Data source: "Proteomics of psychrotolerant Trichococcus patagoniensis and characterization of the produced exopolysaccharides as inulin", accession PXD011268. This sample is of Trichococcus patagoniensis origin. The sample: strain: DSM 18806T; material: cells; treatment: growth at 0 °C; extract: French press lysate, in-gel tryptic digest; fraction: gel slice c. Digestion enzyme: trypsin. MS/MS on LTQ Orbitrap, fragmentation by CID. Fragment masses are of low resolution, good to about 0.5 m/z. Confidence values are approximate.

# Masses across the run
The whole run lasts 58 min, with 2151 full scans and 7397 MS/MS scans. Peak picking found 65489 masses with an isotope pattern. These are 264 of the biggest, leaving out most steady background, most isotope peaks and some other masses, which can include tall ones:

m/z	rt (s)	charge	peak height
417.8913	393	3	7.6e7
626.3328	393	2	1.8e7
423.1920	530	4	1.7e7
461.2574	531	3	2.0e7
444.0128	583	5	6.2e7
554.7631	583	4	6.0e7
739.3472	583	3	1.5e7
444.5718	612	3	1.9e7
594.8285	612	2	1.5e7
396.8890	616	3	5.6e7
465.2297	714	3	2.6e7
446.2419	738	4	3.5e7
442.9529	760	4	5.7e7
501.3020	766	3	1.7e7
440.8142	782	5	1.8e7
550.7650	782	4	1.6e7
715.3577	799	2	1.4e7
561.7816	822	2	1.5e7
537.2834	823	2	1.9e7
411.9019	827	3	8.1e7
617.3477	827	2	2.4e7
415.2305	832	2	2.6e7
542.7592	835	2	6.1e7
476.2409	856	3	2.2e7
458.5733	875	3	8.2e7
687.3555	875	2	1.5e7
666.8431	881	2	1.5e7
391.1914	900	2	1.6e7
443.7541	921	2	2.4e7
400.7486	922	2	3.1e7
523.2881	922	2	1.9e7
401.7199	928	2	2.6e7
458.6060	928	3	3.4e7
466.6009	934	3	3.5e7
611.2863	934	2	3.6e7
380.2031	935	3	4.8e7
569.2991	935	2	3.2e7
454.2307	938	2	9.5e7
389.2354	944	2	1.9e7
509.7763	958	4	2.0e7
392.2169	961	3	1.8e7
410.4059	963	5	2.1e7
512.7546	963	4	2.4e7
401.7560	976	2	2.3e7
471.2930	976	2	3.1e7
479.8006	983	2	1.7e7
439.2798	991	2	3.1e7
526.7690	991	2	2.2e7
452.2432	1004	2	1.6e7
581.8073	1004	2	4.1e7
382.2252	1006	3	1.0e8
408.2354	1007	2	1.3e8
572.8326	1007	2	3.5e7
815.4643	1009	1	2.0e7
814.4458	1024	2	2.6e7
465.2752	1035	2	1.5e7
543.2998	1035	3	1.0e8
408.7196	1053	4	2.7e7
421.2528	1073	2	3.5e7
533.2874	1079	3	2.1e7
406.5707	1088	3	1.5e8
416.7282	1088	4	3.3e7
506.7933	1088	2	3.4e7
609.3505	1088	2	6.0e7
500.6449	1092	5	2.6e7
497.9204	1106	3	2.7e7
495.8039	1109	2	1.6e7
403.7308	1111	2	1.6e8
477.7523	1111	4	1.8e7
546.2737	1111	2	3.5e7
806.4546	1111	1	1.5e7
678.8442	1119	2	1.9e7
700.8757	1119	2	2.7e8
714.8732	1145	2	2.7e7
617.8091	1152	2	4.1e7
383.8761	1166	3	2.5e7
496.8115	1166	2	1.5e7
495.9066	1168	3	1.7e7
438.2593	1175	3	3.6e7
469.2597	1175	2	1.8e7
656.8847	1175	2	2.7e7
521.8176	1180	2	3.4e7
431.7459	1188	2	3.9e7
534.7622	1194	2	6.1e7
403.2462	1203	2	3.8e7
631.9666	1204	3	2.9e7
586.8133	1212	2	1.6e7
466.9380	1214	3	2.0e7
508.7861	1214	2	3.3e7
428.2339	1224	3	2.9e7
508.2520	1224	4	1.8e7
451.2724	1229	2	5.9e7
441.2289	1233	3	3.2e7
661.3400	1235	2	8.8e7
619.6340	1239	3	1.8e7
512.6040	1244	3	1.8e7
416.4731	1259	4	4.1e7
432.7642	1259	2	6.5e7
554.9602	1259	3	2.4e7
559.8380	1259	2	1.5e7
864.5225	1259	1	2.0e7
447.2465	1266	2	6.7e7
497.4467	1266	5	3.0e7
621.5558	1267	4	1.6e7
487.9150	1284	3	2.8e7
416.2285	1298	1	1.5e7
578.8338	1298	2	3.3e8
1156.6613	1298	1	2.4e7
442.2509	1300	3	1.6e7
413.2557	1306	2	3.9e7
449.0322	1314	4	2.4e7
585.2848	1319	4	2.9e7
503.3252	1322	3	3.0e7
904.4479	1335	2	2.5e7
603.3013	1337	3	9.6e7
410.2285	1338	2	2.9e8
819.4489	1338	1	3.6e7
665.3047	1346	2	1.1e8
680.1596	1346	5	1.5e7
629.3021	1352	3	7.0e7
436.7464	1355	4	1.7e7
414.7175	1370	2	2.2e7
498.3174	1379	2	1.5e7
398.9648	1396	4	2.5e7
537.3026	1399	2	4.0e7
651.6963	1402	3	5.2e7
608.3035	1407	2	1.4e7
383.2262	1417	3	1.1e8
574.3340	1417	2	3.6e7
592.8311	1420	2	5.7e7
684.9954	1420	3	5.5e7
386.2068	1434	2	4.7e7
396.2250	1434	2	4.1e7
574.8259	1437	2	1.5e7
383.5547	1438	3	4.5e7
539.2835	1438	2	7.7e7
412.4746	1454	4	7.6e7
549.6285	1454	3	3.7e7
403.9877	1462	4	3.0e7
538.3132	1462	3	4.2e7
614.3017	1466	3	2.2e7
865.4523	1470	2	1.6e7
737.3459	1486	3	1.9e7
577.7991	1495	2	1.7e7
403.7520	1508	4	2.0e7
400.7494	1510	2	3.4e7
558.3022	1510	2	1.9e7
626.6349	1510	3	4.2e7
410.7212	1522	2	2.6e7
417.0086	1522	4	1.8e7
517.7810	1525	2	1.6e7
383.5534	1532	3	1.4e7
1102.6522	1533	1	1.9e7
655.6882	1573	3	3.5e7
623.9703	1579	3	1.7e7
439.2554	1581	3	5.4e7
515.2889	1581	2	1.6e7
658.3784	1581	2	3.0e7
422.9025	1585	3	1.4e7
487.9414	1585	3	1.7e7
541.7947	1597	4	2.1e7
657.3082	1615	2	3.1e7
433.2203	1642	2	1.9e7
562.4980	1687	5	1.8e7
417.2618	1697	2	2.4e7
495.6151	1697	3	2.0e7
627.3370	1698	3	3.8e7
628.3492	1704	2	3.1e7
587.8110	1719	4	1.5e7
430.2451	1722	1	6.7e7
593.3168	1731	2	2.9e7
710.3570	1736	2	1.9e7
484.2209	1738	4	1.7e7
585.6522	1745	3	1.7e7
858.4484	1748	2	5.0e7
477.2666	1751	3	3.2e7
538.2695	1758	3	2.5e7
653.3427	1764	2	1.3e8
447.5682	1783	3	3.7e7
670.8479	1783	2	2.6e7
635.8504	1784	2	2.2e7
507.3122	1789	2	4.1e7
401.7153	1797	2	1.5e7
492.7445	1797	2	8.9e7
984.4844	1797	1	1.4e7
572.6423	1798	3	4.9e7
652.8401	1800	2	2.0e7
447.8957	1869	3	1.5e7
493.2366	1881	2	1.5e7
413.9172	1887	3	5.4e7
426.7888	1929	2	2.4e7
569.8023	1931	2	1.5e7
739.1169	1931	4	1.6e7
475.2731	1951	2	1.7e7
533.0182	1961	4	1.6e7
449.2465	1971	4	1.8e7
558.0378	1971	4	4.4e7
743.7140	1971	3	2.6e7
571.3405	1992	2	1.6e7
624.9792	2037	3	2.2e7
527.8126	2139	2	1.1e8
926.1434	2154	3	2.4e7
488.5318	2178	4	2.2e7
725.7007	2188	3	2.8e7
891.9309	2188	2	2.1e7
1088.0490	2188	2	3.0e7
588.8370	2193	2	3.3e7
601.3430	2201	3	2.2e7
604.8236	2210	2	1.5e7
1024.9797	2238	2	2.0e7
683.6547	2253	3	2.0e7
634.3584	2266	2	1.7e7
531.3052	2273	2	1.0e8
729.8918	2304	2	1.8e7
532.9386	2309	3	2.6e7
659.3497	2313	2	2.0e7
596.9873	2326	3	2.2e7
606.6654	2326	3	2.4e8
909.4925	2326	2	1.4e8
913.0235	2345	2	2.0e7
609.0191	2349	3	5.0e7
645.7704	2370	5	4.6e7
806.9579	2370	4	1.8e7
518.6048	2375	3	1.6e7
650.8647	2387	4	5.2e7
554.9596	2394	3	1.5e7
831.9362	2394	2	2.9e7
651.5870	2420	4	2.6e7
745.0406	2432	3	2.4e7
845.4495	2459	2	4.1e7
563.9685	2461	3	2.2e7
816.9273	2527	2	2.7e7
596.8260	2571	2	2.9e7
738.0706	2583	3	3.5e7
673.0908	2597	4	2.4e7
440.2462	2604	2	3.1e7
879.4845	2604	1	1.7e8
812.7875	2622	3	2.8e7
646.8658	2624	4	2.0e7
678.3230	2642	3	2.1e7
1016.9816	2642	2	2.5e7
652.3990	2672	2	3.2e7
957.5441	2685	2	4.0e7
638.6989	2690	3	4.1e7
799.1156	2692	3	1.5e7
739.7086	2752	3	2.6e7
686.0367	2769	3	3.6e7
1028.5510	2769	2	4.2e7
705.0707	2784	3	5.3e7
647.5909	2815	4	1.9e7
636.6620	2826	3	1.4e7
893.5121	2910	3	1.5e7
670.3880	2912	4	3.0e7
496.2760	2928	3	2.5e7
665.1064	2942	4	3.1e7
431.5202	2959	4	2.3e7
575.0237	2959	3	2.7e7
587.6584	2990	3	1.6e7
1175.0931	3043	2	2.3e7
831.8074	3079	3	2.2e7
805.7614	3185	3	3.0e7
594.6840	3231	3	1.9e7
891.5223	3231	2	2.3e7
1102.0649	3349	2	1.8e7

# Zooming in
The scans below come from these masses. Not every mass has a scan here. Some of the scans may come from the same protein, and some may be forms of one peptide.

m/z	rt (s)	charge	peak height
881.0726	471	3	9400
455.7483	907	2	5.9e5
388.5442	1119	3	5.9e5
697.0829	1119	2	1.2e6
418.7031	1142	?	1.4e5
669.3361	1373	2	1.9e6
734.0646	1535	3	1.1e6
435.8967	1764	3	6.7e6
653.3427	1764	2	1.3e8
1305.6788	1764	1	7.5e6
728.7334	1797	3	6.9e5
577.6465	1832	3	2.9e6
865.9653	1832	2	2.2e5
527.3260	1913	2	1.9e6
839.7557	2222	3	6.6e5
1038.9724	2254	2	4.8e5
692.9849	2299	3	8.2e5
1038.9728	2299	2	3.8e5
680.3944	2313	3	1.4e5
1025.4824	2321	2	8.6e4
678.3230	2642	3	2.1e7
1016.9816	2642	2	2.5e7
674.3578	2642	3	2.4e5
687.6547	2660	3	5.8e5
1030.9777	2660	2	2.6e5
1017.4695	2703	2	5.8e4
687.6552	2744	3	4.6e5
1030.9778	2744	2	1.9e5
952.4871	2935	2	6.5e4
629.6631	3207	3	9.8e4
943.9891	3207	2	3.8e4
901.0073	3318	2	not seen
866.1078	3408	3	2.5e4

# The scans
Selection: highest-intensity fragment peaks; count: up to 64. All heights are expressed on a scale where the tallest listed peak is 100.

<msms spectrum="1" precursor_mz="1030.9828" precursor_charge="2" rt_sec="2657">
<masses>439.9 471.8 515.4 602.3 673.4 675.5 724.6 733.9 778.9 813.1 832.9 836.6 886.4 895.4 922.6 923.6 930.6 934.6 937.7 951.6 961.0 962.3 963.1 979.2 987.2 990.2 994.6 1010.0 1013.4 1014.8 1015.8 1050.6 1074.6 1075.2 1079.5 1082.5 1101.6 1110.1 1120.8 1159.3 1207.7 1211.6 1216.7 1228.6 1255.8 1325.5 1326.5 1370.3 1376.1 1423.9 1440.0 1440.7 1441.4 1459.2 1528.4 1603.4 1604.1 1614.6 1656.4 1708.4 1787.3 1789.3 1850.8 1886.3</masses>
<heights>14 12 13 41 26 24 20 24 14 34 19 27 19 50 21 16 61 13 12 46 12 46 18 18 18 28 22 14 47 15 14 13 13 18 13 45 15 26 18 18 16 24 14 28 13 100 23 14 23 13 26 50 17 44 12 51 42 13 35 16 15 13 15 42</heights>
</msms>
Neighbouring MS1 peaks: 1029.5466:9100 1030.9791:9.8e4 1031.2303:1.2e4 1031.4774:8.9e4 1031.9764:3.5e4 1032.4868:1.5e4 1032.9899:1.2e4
Peak labels: y4 (515.4), y5 (602.3), y6 (673.4), y7 (836.6), y8 (951.6), y9 (1082.5), y10 (1211.6), y11 (1325.5), y12 (1440.7), y13 (1603.4), y14(2+) (895.4), b8 (979.2), b8-NH3 (962.3), b12-H2O (1441.4), b8-NH3 iso1 (963.1), y11 iso1 (1326.5)
Suggested sequence: TVAWYDNEMS(fo)YASQLVR
Confidence: 90%
Close rivals: none
Protein: Glyceraldehyde-3-phosphate dehydrogenase (C8U37_105161, A0A2T5IN64)

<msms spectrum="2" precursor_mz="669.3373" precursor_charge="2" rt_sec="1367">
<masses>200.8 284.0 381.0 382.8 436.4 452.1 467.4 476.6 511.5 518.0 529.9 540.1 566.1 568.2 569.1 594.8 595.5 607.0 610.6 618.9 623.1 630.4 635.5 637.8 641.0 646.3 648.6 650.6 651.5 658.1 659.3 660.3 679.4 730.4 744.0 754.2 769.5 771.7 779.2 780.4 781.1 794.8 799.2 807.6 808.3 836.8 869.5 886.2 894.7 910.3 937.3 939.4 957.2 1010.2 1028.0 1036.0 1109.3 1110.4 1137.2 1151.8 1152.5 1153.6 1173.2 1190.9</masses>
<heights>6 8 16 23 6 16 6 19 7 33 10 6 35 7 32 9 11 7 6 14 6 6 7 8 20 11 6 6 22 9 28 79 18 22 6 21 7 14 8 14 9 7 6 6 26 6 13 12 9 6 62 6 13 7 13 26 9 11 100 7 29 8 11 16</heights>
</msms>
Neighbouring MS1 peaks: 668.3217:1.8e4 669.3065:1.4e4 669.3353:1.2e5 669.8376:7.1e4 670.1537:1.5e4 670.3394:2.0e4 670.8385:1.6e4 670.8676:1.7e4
Peak labels: y3 (381.0), y4 (452.1), y5 (566.1), y6 (679.4), y7 (808.3), y8 (937.3), y10 (1137.2), y10(2+) (569.1), y11(2+) (618.9), b2 (200.8), b5 (529.9), b6 (659.3), b8 (886.2), b9 (957.2), b3-H2O (284.0), b7-H2O (754.2), b9-H2O (939.4), precursor-H2O(2+) (660.3)
Suggested sequence: TVTVEEINAAM(diox)K
Confidence: 90%
Close rivals: none
Protein: Glyceraldehyde-3-phosphate dehydrogenase (C8U37_105161, A0A2T5IN64)

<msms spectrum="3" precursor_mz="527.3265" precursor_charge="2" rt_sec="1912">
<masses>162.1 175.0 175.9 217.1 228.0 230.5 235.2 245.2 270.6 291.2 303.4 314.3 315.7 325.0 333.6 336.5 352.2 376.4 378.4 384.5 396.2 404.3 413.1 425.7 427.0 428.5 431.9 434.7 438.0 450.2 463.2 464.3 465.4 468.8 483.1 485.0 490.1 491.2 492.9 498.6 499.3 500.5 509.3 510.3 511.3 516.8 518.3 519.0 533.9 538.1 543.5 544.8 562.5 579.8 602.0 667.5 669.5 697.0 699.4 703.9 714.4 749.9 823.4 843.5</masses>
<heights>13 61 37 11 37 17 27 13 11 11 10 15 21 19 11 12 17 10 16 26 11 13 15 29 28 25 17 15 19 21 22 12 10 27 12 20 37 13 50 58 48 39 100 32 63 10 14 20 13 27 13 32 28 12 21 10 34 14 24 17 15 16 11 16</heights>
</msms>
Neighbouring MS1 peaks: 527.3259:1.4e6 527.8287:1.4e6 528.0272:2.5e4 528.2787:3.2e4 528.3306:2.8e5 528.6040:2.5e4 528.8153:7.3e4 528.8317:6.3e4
Peak labels: nothing assigned
Suggested sequence: none found

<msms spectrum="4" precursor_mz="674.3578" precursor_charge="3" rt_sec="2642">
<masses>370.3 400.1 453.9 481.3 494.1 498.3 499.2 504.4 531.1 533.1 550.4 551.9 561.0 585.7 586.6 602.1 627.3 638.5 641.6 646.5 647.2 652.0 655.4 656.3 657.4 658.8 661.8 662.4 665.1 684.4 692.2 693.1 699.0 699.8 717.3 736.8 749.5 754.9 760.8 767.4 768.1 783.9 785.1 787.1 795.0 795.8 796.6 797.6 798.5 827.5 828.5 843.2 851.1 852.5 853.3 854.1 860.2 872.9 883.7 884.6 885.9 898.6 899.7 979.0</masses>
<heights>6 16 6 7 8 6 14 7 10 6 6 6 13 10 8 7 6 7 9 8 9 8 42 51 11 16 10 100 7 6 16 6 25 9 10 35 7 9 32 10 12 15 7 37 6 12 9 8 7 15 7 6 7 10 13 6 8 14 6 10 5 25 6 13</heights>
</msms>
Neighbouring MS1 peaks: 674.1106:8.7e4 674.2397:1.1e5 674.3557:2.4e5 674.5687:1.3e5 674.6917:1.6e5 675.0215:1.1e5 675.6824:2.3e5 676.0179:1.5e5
Peak labels: nothing assigned
Suggested sequence: unidentified

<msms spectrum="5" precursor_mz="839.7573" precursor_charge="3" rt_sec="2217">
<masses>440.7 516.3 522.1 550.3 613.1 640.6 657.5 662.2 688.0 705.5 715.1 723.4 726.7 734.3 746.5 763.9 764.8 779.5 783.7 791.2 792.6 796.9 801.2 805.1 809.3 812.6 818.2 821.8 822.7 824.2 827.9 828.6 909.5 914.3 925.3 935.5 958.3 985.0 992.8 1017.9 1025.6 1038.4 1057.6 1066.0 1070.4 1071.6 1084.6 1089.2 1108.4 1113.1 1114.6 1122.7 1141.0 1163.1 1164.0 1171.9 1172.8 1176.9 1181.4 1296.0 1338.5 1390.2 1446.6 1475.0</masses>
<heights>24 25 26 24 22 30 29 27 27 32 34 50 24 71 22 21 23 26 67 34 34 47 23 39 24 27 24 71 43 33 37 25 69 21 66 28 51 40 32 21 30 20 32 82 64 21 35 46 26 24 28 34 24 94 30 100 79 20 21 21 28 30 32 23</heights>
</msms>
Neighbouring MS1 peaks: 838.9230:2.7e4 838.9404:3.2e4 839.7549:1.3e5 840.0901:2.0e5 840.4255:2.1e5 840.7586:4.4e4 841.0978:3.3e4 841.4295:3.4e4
Peak labels: y9 (1070.4), y11(2+) (657.5), y12(2+) (715.1), y15(2+) (925.3), y18(2+) (1089.2), y18(3+) (726.7), b16(2+) (958.3), b18(2+) (1066.0), b19(2+) (1122.7), b20(2+) (1171.9)
Suggested sequence: QLVKTVAWYDNEM(ox)SYASQLVR
Confidence: 90%
Close rivals: none
Protein: Glyceraldehyde-3-phosphate dehydrogenase (C8U37_105161, A0A2T5IN64)

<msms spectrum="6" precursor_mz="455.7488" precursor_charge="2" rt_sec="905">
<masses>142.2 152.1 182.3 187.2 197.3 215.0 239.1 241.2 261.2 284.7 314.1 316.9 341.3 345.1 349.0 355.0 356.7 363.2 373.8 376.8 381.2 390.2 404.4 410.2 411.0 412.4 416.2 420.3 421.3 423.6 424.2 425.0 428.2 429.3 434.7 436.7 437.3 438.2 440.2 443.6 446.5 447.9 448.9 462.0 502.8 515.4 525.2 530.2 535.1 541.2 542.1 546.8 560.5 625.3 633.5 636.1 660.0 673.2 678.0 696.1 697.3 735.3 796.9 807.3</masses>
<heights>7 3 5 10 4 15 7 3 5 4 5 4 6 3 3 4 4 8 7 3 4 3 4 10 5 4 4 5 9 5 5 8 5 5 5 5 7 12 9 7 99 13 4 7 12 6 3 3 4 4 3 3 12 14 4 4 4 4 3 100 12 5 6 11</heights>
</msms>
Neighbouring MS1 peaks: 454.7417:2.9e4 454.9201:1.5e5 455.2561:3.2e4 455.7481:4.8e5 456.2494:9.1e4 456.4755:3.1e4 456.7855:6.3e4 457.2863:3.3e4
Peak labels: y5 (625.3), y6 (696.1), b2 (215.0), y3-H2O (345.1), b5-H2O (530.2), a2 (187.2), precursor-H2O(2+) (446.5)
Suggested sequence: LTAYVSEK
Confidence: 95%
Close rivals: none
Protein: Glutamate dehydrogenase (C8U37_101216, A0A2T5IRC4)

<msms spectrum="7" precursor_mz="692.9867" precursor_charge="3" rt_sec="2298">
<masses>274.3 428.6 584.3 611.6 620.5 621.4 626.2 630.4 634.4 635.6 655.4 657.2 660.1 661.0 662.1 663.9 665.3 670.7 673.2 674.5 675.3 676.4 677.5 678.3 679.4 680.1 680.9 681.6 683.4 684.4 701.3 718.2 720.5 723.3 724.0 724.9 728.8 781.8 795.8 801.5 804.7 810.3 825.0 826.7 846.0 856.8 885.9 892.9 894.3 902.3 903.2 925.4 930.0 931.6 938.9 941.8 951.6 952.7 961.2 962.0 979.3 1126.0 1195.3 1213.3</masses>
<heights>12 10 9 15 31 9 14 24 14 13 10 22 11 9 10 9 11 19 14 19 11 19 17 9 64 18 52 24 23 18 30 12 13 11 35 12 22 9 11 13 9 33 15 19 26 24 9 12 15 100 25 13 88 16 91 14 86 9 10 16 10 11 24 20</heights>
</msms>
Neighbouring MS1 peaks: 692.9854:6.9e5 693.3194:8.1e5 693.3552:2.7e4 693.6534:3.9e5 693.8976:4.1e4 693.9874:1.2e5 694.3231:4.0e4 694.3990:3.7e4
Relative to scan 5, this peptide measures about 440.31 Da lighter. Moved by the same mass, divided by the ion's charge: scan 5's b18(2+) to 846.0 (b14(2+) here), b19(2+) to 902.3 (b15(2+) here), y9 to 630.4 (y5 here).
Peak labels: y2 (274.3), y5 (630.4), y6 (701.3), y8 (951.6), y12(2+) (728.8), y13(2+) (810.3), y15(2+) (938.9), b8 (979.3), b10 (1213.3), b12(2+) (724.0), b13(2+) (781.8), b14(2+) (846.0), b15(2+) (902.3), y6-H2O (683.4), y15-H2O(2+) (930.0), b6-H2O (718.2), y8 iso1 (952.7)
Suggested sequence: TVAWYDNEM(ox)SYAS(fo)QLVR
Confidence: 90%
Close rivals: none
Protein: Glyceraldehyde-3-phosphate dehydrogenase (C8U37_105161, A0A2T5IN64)

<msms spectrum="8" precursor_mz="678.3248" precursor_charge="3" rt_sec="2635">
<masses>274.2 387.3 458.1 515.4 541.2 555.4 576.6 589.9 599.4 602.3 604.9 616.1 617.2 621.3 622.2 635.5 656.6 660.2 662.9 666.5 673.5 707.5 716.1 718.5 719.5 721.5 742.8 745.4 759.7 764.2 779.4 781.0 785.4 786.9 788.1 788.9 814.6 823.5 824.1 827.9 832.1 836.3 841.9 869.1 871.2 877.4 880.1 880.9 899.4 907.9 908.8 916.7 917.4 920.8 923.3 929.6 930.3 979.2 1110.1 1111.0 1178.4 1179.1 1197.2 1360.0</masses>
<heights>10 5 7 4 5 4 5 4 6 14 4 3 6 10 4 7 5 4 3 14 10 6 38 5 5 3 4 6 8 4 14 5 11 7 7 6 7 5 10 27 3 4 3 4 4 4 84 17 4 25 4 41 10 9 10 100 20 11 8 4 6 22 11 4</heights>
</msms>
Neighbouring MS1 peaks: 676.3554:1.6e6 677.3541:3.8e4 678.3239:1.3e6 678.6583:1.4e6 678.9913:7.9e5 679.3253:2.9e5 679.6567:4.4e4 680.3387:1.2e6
Compared with scan 1, the neutral mass is about 28.00 Da lighter. Shared peaks include scan 1's b8, y4, y5, y6 and y7. Moved by the same mass: scan 1's y8 to 923.3.
Peak labels: y2 (274.2), y3 (387.3), y4 (515.4), y5 (602.3), y6 (673.5), y7 (836.3), y8 (923.3), y15(2+) (916.7), b4 (458.1), b5 (621.3), b8 (979.2), b10 (1197.2), b12(2+) (716.1), b13(2+) (759.7), b14(2+) (824.1), b15(2+) (880.1), b16(2+) (929.6), y13-H2O(2+) (779.4), y15-H2O(2+) (907.9), b7-H2O (832.1), b16-H2O(2+) (920.8), b5 iso1 (622.2)
Suggested sequence: TVAWYDNEMSYASQLVR
Confidence: 99%
Close rivals: none
Protein: Glyceraldehyde-3-phosphate dehydrogenase (C8U37_105161, A0A2T5IN64)

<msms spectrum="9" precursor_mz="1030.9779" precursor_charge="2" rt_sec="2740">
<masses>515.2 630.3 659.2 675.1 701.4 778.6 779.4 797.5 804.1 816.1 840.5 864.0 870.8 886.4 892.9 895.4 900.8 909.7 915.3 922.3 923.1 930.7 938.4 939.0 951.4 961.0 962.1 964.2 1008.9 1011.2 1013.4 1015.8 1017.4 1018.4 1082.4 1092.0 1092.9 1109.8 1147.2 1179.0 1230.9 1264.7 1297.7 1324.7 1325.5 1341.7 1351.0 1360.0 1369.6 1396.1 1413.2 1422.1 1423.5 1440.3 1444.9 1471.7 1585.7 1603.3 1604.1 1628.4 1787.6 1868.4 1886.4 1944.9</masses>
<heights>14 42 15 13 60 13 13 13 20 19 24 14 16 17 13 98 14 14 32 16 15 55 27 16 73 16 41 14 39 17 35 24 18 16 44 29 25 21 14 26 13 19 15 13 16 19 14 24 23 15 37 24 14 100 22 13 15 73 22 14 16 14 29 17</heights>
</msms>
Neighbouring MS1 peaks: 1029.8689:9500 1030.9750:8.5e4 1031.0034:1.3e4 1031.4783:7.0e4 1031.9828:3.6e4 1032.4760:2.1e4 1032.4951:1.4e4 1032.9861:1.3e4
The same precursor as scan 1. A modification may sit on another residue here, which would move the fragments between the two sites. Shared peaks include scan 1's y4, y8, y9, y11, y12, y13 and y14(2+).
Peak labels: y4 (515.2), y5 (630.3), y6 (701.4), y8 (951.4), y9 (1082.4), y11 (1325.5), y12 (1440.3), y13 (1603.3), y14(2+) (895.4), y15(2+) (930.7), b15 (1787.6), y12-NH3 (1423.5)
Suggested sequence: TVAWYDNEMSYAS(fo)QLVR
Confidence: 90%
Close rivals: none
Protein: Glyceraldehyde-3-phosphate dehydrogenase (C8U37_105161, A0A2T5IN64)

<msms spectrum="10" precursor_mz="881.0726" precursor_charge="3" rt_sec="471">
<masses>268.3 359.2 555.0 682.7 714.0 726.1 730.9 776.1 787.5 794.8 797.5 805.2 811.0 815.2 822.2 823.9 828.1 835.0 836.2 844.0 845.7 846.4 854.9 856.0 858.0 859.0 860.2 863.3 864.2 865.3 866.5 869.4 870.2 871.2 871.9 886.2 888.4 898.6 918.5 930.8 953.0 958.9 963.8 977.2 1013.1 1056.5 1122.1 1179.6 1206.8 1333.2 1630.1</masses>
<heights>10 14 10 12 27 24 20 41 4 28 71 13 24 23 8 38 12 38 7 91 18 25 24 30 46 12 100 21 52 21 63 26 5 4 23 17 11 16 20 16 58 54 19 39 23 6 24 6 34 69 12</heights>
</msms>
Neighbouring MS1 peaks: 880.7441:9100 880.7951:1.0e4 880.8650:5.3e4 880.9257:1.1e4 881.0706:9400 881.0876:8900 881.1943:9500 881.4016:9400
Peak labels: nothing assigned
Suggested sequence: unknown

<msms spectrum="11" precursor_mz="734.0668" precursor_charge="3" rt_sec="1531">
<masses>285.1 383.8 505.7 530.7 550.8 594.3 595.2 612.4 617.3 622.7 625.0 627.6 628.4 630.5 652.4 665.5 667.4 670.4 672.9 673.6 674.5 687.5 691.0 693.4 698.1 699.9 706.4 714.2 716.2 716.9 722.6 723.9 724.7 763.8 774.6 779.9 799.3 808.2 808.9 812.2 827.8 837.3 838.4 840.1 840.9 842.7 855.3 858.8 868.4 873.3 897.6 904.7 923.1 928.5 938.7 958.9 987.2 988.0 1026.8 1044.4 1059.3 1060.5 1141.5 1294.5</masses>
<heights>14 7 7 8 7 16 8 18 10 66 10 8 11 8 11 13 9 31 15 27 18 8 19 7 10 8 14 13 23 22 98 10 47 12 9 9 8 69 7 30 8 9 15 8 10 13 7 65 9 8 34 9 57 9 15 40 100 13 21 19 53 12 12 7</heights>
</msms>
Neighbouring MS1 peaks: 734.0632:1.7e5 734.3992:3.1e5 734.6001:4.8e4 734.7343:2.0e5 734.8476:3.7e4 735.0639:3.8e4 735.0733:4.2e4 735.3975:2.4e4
Peak labels: y6 (617.3), y10 (1059.3), y11(2+) (594.3), y12(2+) (622.7), y13(2+) (673.6), y15(2+) (779.9), y16(2+) (808.2), y17(2+) (858.8), y18(2+) (923.1), y19(2+) (958.9), y20(2+) (987.2), y21(2+) (1044.4), b3 (285.1), b9 (855.3), b12 (1141.5), b9-H2O (837.3), b9-NH3 (838.4), y10 iso1 (1060.5)
Suggested sequence: LNGAETGVLTGKPVVM(ox)NGSLAR
Confidence: 98%
Close rivals: none
Protein: Glutamate dehydrogenase (C8U37_101216, A0A2T5IRC4)

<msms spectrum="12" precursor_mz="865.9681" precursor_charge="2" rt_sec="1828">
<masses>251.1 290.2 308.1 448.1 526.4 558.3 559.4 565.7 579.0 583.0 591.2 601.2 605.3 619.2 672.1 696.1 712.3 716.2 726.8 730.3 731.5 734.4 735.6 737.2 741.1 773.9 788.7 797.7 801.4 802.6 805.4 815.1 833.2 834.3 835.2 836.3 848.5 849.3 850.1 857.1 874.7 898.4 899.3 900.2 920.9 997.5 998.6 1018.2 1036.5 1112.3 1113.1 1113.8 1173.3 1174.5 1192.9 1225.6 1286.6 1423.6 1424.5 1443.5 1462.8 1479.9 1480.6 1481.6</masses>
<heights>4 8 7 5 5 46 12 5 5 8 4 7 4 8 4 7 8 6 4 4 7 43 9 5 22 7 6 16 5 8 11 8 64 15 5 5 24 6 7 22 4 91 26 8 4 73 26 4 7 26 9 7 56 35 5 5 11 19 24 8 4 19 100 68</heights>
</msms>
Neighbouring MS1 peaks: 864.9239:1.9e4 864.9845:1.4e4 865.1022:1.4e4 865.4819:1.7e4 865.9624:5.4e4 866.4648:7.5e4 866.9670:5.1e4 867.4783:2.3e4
Peak labels: y6 (558.3), y8 (730.3), y9 (801.4), y10 (898.4), y11 (997.5), y12 (1112.3), y13 (1225.6), y15 (1423.6), y16 (1480.6), y16(2+) (741.1), y17(2+) (797.7), b2 (251.1), b3 (308.1), b6 (619.2), b7 (734.4), b8 (833.2), b12 (1173.3), b13 (1286.6), y16-H2O (1462.8), b3-H2O (290.2), b6-H2O (601.2), b7-H2O (716.2), b8-H2O (815.1), b15-H2O (1424.5), a6 (591.2), a8 (805.4), precursor-H2O(2+) (857.1), y6 iso1 (559.4), b8 iso1 (834.3), y10 iso1 (899.3), y11 iso1 (998.6), y12 iso1 (1113.1), b12 iso1 (1174.5), y16 iso1 (1481.6)
Suggested sequence: HIGPTLDVPAGDIGVGGR
Confidence: 99%
Close rivals: none
Protein: Glutamate dehydrogenase (C8U37_101216, A0A2T5IRC4)

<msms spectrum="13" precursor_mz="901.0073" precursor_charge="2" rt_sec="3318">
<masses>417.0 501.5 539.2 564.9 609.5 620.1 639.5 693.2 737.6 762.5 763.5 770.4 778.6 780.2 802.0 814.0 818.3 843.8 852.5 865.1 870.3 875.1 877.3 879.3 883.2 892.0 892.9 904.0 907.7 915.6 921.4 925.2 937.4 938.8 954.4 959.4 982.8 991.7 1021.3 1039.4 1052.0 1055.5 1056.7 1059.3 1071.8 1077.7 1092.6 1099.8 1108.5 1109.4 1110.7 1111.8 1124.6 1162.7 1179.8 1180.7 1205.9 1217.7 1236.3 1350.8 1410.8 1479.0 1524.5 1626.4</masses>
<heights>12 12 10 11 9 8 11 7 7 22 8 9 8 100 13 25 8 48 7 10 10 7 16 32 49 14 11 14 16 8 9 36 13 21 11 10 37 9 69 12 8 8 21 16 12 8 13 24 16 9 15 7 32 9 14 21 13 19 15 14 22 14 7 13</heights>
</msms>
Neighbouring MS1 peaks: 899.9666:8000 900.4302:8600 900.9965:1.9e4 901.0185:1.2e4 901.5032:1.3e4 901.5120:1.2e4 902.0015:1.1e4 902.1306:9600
Peak labels: y5 (564.9), y6 (693.2), y7 (780.2), y8 (879.3), b9 (1021.3), b10 (1108.5), b13 (1350.8), a5 (539.2), precursor-H2O(2+) (892.0), b10 iso1 (1109.4)
Suggested sequence: VLQIIELLVSQGGEM(ox)R
Confidence: 45%
Close rivals: none
Protein: Glycerol operon regulatory protein (C8U37_12139, A0A2T5ICQ7), if the peptide is right

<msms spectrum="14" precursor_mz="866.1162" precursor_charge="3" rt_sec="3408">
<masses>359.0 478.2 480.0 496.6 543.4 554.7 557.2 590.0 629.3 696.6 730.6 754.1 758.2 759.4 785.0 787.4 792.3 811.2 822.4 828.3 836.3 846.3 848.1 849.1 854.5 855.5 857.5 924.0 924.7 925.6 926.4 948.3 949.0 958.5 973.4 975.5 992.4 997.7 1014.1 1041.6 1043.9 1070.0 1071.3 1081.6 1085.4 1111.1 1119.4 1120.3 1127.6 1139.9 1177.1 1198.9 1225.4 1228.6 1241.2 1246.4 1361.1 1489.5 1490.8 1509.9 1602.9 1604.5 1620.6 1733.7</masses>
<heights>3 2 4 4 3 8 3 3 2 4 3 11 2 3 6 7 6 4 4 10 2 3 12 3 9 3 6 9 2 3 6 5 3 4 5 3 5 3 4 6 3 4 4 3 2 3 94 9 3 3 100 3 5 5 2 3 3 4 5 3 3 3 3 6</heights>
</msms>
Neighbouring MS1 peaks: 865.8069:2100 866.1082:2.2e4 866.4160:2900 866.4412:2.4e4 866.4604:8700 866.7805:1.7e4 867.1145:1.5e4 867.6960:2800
Peak labels: y9 (992.4), y14(2+) (754.1), y15(2+) (811.2), y17(2+) (924.0), y18(2+) (997.7), y20(2+) (1119.4), y21(2+) (1177.1), y22(3+) (828.3), b3 (359.0), y9-NH3 (975.5), b7-NH3 (846.3), b8-H2O (958.5)
Suggested sequence: NEDPFFIILDGVEDPHNLGSVLR
Confidence: 99%
Close rivals: none
Protein: 23S rRNA (Guanosine2251-2'-O)-methyltransferase (C8U37_11167, A0A2T5IJJ1)

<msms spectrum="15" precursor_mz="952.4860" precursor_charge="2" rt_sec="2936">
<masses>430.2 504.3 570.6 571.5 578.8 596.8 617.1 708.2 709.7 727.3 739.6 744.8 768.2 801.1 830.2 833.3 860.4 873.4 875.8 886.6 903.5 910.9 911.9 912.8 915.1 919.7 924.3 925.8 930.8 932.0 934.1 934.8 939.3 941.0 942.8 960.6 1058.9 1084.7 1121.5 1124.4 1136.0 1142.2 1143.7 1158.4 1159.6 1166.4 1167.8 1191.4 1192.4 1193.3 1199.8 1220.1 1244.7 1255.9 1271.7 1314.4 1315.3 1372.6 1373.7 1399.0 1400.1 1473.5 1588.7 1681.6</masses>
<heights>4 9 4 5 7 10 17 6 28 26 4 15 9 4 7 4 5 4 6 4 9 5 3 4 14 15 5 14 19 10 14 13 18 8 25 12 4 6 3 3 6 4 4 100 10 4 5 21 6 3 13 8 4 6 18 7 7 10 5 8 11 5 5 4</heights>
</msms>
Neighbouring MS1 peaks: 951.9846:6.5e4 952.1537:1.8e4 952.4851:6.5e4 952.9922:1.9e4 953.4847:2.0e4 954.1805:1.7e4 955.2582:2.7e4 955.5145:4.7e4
Peak labels: y5 (504.3), y6 (617.1), y11 (1158.4), y12 (1271.7), y13 (1372.6), y15 (1588.7), y8-NH3 (860.4), b6-H2O (727.3), b15-H2O (1681.6), precursor-H2O(2+) (942.8), y11 iso1 (1159.6), y13 iso1 (1373.7)
Suggested sequence: QWDTTLPLAM(ox)IIGNEGK via the M+1 peak
Confidence: 65%
Close rivals: none
Protein: 23S rRNA (Guanosine2251-2'-O)-methyltransferase (C8U37_11167, A0A2T5IJJ1), if the peptide is right

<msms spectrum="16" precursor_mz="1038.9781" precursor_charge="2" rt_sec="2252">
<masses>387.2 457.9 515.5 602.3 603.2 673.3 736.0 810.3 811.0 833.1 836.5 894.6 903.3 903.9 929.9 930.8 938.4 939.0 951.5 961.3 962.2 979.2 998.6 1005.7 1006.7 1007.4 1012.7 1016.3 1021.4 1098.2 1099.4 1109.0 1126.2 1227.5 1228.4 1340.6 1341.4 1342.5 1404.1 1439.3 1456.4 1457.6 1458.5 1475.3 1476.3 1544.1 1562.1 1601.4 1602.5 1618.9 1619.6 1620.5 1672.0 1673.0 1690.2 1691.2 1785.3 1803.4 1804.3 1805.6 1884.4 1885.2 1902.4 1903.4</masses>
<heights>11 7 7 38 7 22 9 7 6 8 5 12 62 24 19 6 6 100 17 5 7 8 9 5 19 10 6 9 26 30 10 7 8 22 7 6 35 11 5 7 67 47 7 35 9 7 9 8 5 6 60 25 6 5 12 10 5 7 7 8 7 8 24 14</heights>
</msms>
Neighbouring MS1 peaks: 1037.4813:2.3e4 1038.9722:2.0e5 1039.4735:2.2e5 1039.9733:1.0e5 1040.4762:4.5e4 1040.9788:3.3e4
Same neutral mass as scan 7, at another charge. A modification may sit on another residue here, which would move the fragments between the two sites. The peaks in common include scan 7's b8, y8, y13(2+) and y15(2+).
Peak labels: y3 (387.2), y5 (602.3), y6 (673.3), y7 (836.5), y8 (951.5), y10 (1227.5), y11 (1341.4), y12 (1456.4), y13 (1619.6), y13(2+) (810.3), y14 (1805.6), y14(2+) (903.3), y15(2+) (939.0), b4 (457.9), b6 (736.0), b8 (979.2), b9 (1126.2), b12 (1475.3), b15 (1803.4), b16 (1902.4), y12-NH3 (1439.3), y13-H2O (1601.4), y15-H2O(2+) (929.9), b7-NH3 (833.1), b8-H2O (961.3), b8-NH3 (962.2), y9 or a9 (1098.2), y10 iso1 (1228.4), y11 iso1 (1342.5), y12 iso1 (1457.6), b12 iso1 (1476.3), y13 iso1 (1620.5), b15 iso1 (1804.3), b16 iso1 (1903.4)
Suggested sequence: TVAWYDNEM(ox)S(fo)YASQLVR
Confidence: 90%
Close rivals: none
Protein: Glyceraldehyde-3-phosphate dehydrogenase (C8U37_105161, A0A2T5IN64)

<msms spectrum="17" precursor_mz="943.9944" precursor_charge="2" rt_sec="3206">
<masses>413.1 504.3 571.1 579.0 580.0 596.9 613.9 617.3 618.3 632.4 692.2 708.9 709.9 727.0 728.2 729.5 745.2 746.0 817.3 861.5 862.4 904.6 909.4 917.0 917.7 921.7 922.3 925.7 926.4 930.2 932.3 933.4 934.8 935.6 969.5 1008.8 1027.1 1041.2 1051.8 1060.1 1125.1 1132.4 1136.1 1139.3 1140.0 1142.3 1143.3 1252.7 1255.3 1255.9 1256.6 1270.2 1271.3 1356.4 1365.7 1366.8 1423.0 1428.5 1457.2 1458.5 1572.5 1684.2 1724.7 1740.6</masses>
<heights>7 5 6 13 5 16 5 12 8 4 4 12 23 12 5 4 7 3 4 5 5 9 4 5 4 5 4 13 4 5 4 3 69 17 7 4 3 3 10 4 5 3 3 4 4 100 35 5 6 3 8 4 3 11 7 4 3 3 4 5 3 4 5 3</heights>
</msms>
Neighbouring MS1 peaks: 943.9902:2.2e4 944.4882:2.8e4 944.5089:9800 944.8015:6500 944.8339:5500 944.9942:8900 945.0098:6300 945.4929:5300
Peak labels: y6 (617.3), y9 (932.3), y11 (1142.3), y12 (1255.3), y13 (1356.4), y15 (1572.5), b6 (745.2), b11 (1270.2), b5-H2O (613.9), b6-H2O (727.0), b10-H2O (1139.3), precursor-H2O(2+) (934.8), b6 iso1 (746.0), y11 iso1 (1143.3), b11 iso1 (1271.3)
Suggested sequence: QWDTTLPLAMIIGNEGK
Confidence: 99%
Close rivals: none
Protein: 23S rRNA (Guanosine2251-2'-O)-methyltransferase (C8U37_11167, A0A2T5IJJ1)

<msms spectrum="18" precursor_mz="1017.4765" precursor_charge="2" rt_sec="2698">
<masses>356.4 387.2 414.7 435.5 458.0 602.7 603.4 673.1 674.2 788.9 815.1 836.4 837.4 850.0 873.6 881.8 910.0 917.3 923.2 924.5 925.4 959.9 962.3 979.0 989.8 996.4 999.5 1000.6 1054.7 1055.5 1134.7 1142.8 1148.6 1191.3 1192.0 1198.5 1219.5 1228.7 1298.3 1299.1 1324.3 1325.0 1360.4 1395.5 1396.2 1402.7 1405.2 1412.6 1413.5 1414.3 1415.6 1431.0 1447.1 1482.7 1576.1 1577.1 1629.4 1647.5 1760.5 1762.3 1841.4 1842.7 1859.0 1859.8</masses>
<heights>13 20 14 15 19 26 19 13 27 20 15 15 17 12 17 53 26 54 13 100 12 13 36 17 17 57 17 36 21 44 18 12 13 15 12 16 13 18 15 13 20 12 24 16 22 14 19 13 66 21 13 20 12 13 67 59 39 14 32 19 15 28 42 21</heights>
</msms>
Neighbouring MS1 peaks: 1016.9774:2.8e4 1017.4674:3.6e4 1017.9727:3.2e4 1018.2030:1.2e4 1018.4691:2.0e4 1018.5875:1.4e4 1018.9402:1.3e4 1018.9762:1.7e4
Relative to scan 9, the neutral mass is about 27.00 Da lighter. Moved by the same mass: scan 9's b15 to 1760.5, y5 to 603.4, y6 to 674.2, y8 to 924.5, y9 to 1055.5.
Peak labels: y3 (387.2), y5 (603.4), y6 (674.2), y7 (837.4), y8 (924.5), y9 (1055.5), y11 (1298.3), y12 (1413.5), y13(2+) (788.9), y14(2+) (881.8), y15(2+) (917.3), b4 (458.0), b11 (1360.4), b14 (1647.5), b15 (1760.5), y12-H2O (1395.5), b8-NH3 (962.3), b14-H2O (1629.4), b16-NH3 (1842.7), y8 iso1 (925.4), y12 iso1 (1414.3)
Suggested sequence: TVAWYDNEMSYASQ(deam)LVR
Confidence: 90%
Close rivals: none
Protein: Glyceraldehyde-3-phosphate dehydrogenase (C8U37_105161, A0A2T5IN64)

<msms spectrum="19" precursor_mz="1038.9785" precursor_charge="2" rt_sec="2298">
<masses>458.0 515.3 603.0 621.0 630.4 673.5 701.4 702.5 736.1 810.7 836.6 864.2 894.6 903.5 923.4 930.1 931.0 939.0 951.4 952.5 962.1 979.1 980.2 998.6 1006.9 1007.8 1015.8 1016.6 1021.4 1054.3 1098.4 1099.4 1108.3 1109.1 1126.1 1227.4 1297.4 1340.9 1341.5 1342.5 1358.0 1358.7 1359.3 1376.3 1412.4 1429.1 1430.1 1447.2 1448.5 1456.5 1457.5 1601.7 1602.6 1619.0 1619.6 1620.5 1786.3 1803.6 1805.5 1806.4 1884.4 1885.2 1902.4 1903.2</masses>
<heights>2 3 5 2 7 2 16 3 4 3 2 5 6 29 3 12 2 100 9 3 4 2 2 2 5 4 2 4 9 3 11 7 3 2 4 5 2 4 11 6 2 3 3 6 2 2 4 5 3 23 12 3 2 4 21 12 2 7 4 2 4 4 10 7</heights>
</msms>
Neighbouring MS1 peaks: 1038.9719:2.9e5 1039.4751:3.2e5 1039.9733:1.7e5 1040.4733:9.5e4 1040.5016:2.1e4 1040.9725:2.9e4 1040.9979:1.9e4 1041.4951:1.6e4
Same precursor as scan 16. A modification may sit on another residue here, which would move the fragments between the two sites. Recurring here: scan 16's y8, y10, y11, y12, y13, y14, y14(2+) and y15(2+).
Peak labels: y4 (515.3), y5 (630.4), y6 (701.4), y7 (864.2), y8 (951.4), y9 (1098.4), y10 (1227.4), y11 (1341.5), y12 (1456.5), y13 (1619.6), y14 (1805.5), y14(2+) (903.5), y15(2+) (939.0), b4 (458.0), b5 (621.0), b6 (736.1), b11 (1376.3), b15 (1803.6), b16 (1902.4), y13-H2O (1601.7), b5-H2O (603.0), b9-H2O (1108.3), b11-NH3 (1359.3), y15-H2O(2+) or y15-NH3(2+) (930.1), y6 iso1 (702.5), y8 iso1 (952.5), y9 iso1 (1099.4), y11 iso1 (1342.5), y12 iso1 (1457.5), y13 iso1 (1620.5), y14 iso1 (1806.4), b16 iso1 (1903.2)
Suggested sequence: TVAWYDNEM(ox)SYAS(fo)QLVR
Confidence: 90%
Close rivals: none
Protein: Glyceraldehyde-3-phosphate dehydrogenase (C8U37_105161, A0A2T5IN64)

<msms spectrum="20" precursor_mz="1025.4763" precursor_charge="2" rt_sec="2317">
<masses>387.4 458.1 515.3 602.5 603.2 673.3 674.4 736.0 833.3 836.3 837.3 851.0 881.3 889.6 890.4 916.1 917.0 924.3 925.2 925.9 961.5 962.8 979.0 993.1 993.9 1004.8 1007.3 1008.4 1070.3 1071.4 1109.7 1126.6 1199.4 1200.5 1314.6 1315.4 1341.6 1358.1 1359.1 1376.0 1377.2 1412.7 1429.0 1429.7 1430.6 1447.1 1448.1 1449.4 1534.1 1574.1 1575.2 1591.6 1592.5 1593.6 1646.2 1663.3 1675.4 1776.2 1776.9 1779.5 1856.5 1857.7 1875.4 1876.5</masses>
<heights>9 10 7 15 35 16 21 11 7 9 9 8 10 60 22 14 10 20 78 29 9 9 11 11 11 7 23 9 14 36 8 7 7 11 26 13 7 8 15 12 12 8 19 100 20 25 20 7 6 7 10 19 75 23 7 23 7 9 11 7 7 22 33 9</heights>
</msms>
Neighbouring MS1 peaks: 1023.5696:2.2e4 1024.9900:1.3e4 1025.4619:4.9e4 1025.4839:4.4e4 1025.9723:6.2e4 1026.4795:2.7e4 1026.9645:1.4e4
Peak labels: y5 (603.2), y6 (674.4), y8 (924.3), y9 (1071.4), y10 (1200.5), y11 (1314.6), y12 (1429.7), y13 (1592.5), y14(2+) (889.6), y15(2+) (925.2), b4 (458.1), b6 (736.0), b14 (1663.3), b16 (1875.4), b7-NH3 (833.3), b16-H2O (1857.7), y11 iso1 (1315.4), y12 iso1 (1430.6), y13 iso1 (1593.6), b16 iso1 (1876.5)
Suggested sequence: TVAWYDNEM(ox)SYASQ(deam)LVR
Confidence: 40%
Close rivals: none
Protein: Glyceraldehyde-3-phosphate dehydrogenase (C8U37_105161, A0A2T5IN64), if the peptide is right

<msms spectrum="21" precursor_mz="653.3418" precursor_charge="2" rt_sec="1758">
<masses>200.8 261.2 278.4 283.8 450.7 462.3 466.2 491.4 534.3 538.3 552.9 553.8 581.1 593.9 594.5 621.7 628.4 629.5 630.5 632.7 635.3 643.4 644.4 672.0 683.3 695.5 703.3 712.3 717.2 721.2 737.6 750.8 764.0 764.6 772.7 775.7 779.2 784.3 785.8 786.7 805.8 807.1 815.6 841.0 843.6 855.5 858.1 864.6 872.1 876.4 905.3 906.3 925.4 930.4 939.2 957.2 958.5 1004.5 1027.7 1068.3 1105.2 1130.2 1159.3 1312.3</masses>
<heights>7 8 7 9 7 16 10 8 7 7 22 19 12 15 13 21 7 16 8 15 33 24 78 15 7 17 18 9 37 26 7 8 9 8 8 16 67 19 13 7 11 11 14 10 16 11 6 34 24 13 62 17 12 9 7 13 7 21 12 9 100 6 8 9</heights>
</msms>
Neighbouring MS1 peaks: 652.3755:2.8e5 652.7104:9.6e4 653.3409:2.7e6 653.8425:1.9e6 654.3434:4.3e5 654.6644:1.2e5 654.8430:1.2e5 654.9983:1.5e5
Against scan 2, the neutral mass is about 31.99 Da lighter. The peaks in common include that scan's b2. Shifted by that mass: that scan's y5 to 534.3, y8 to 905.3, y10 to 1105.2.
Peak labels: y5 (534.3), y8 (905.3), y9 (1004.5), y10 (1105.2), b2 (200.8), b11 (1159.3), b9-H2O (939.2), precursor-H2O(2+) (644.4), y8 iso1 (906.3)
Suggested sequence: TVTVEEINAAMK
Confidence: 99%
Close rivals: none
Protein: Glyceraldehyde-3-phosphate dehydrogenase (C8U37_105161, A0A2T5IN64)

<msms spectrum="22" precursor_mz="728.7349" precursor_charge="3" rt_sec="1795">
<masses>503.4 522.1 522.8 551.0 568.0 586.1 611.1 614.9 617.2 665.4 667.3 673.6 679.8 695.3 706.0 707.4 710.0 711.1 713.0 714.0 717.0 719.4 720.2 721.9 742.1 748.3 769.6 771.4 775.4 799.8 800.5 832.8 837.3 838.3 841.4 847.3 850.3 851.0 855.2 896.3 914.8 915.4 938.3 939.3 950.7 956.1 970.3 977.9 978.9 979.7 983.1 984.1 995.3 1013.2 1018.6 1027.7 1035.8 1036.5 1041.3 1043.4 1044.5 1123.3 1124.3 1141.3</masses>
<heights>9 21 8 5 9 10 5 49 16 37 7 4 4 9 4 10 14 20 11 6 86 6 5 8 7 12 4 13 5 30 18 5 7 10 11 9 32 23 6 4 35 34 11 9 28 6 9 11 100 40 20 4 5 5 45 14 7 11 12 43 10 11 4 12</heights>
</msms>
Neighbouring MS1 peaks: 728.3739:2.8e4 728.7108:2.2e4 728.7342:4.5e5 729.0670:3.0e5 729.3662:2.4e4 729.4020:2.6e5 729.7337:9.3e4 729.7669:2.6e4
Against scan 11, this peptide measures about 16.00 Da lighter. The peaks in common include that scan's b9 and y6. Moved by the same mass, divided by the ion's charge: scan 11's y10 to 1043.4, y12(2+) to 614.9, y13(2+) to 665.4, y16(2+) to 799.8, y17(2+) to 850.3.
Peak labels: y5 (503.4), y6 (617.2), y7 (748.3), y8 (847.3), y10 (1043.4), y12(2+) (614.9), y13(2+) (665.4), y14(2+) (721.9), y15(2+) (771.4), y16(2+) (799.8), y17(2+) (850.3), y18(2+) (914.8), y19(2+) (950.7), y20(2+) (978.9), b8 (742.1), b9 (855.2), b9-H2O (837.3), b9-NH3 (838.3), b10-H2O (938.3), b15-H2O(2+) (710.0), b6 or y11(2+) (586.1), b17(2+) or y17-H2O(2+) (841.4), y10 iso1 (1044.5)
Suggested sequence: LNGAETGVLTGKPVVMNGSLAR
Confidence: 99%
Close rivals: none
Protein: Glutamate dehydrogenase (C8U37_101216, A0A2T5IRC4)

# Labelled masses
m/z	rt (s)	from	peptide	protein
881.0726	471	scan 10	unlabelled	-
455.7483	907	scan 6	LTAYVSEK	Glutamate dehydrogenase (A0A2T5IRC4)
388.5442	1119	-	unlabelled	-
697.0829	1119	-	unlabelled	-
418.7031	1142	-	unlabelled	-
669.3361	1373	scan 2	TVTVEEINAAM(diox)K	Glyceraldehyde-3-phosphate dehydrogenase (A0A2T5IN64)
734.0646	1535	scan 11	LNGAETGVLTGKPVVM(ox)NGSLAR	Glutamate dehydrogenase (A0A2T5IRC4)
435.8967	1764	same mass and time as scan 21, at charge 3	TVTVEEINAAMK	Glyceraldehyde-3-phosphate dehydrogenase (A0A2T5IN64)
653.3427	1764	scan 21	TVTVEEINAAMK	Glyceraldehyde-3-phosphate dehydrogenase (A0A2T5IN64)
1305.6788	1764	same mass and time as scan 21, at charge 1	TVTVEEINAAMK	Glyceraldehyde-3-phosphate dehydrogenase (A0A2T5IN64)
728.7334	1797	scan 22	LNGAETGVLTGKPVVMNGSLAR	Glutamate dehydrogenase (A0A2T5IRC4)
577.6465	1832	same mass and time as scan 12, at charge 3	HIGPTLDVPAGDIGVGGR	Glutamate dehydrogenase (A0A2T5IRC4)
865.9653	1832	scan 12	HIGPTLDVPAGDIGVGGR	Glutamate dehydrogenase (A0A2T5IRC4)
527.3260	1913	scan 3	unlabelled	-
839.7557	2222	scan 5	QLVKTVAWYDNEM(ox)SYASQLVR	Glyceraldehyde-3-phosphate dehydrogenase (A0A2T5IN64)
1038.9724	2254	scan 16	TVAWYDNEM(ox)S(fo)YASQLVR	Glyceraldehyde-3-phosphate dehydrogenase (A0A2T5IN64)
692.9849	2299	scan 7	TVAWYDNEM(ox)SYAS(fo)QLVR	Glyceraldehyde-3-phosphate dehydrogenase (A0A2T5IN64)
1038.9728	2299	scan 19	TVAWYDNEM(ox)SYAS(fo)QLVR	Glyceraldehyde-3-phosphate dehydrogenase (A0A2T5IN64)
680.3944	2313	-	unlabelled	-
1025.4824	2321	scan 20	TVAWYDNEM(ox)SYASQ(deam)LVR (only a guess)	Glyceraldehyde-3-phosphate dehydrogenase (A0A2T5IN64), if the peptide is right
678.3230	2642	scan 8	TVAWYDNEMSYASQLVR	Glyceraldehyde-3-phosphate dehydrogenase (A0A2T5IN64)
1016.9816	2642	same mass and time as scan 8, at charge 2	TVAWYDNEMSYASQLVR	Glyceraldehyde-3-phosphate dehydrogenase (A0A2T5IN64)
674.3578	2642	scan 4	unlabelled	-
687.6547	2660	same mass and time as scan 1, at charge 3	TVAWYDNEMS(fo)YASQLVR	Glyceraldehyde-3-phosphate dehydrogenase (A0A2T5IN64)
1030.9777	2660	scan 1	TVAWYDNEMS(fo)YASQLVR	Glyceraldehyde-3-phosphate dehydrogenase (A0A2T5IN64)
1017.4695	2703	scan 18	TVAWYDNEMSYASQ(deam)LVR	Glyceraldehyde-3-phosphate dehydrogenase (A0A2T5IN64)
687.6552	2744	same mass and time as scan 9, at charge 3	TVAWYDNEMSYAS(fo)QLVR	Glyceraldehyde-3-phosphate dehydrogenase (A0A2T5IN64)
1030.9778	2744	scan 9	TVAWYDNEMSYAS(fo)QLVR	Glyceraldehyde-3-phosphate dehydrogenase (A0A2T5IN64)
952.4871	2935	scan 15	QWDTTLPLAM(ox)IIGNEGK via the M+1 peak (uncertain)	23S rRNA (Guanosine2251-2'-O)-methyltransferase (A0A2T5IJJ1), if the peptide is right
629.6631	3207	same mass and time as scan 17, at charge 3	QWDTTLPLAMIIGNEGK	23S rRNA (Guanosine2251-2'-O)-methyltransferase (A0A2T5IJJ1)
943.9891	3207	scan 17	QWDTTLPLAMIIGNEGK	23S rRNA (Guanosine2251-2'-O)-methyltransferase (A0A2T5IJJ1)
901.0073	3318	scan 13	VLQIIELLVSQGGEM(ox)R (only a guess)	Glycerol operon regulatory protein (A0A2T5ICQ7), if the peptide is right
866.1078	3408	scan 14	NEDPFFIILDGVEDPHNLGSVLR	23S rRNA (Guanosine2251-2'-O)-methyltransferase (A0A2T5IJJ1)

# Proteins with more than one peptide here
- Scans 1, 2, 5, 7, 8, 9, 16, 18, 19 and 21: 3 peptides of Glyceraldehyde-3-phosphate dehydrogenase (C8U37_105161, A0A2T5IN64). These scans cover residues 252-263 and 305-325 of its 333 residues. Scan 20 may belong here too.
- Scans 6, 11, 12 and 22: 3 peptides of Glutamate dehydrogenase (C8U37_101216, A0A2T5IRC4). These scans cover residues 158-175, 187-208 and 291-298 of its 448 residues.
- Scans 14 and 17: 2 peptides of 23S rRNA (Guanosine2251-2'-O)-methyltransferase (C8U37_11167, A0A2T5IJJ1). These scans cover residues 131-153 and 222-238 of its 282 residues. Scan 15 may belong here too.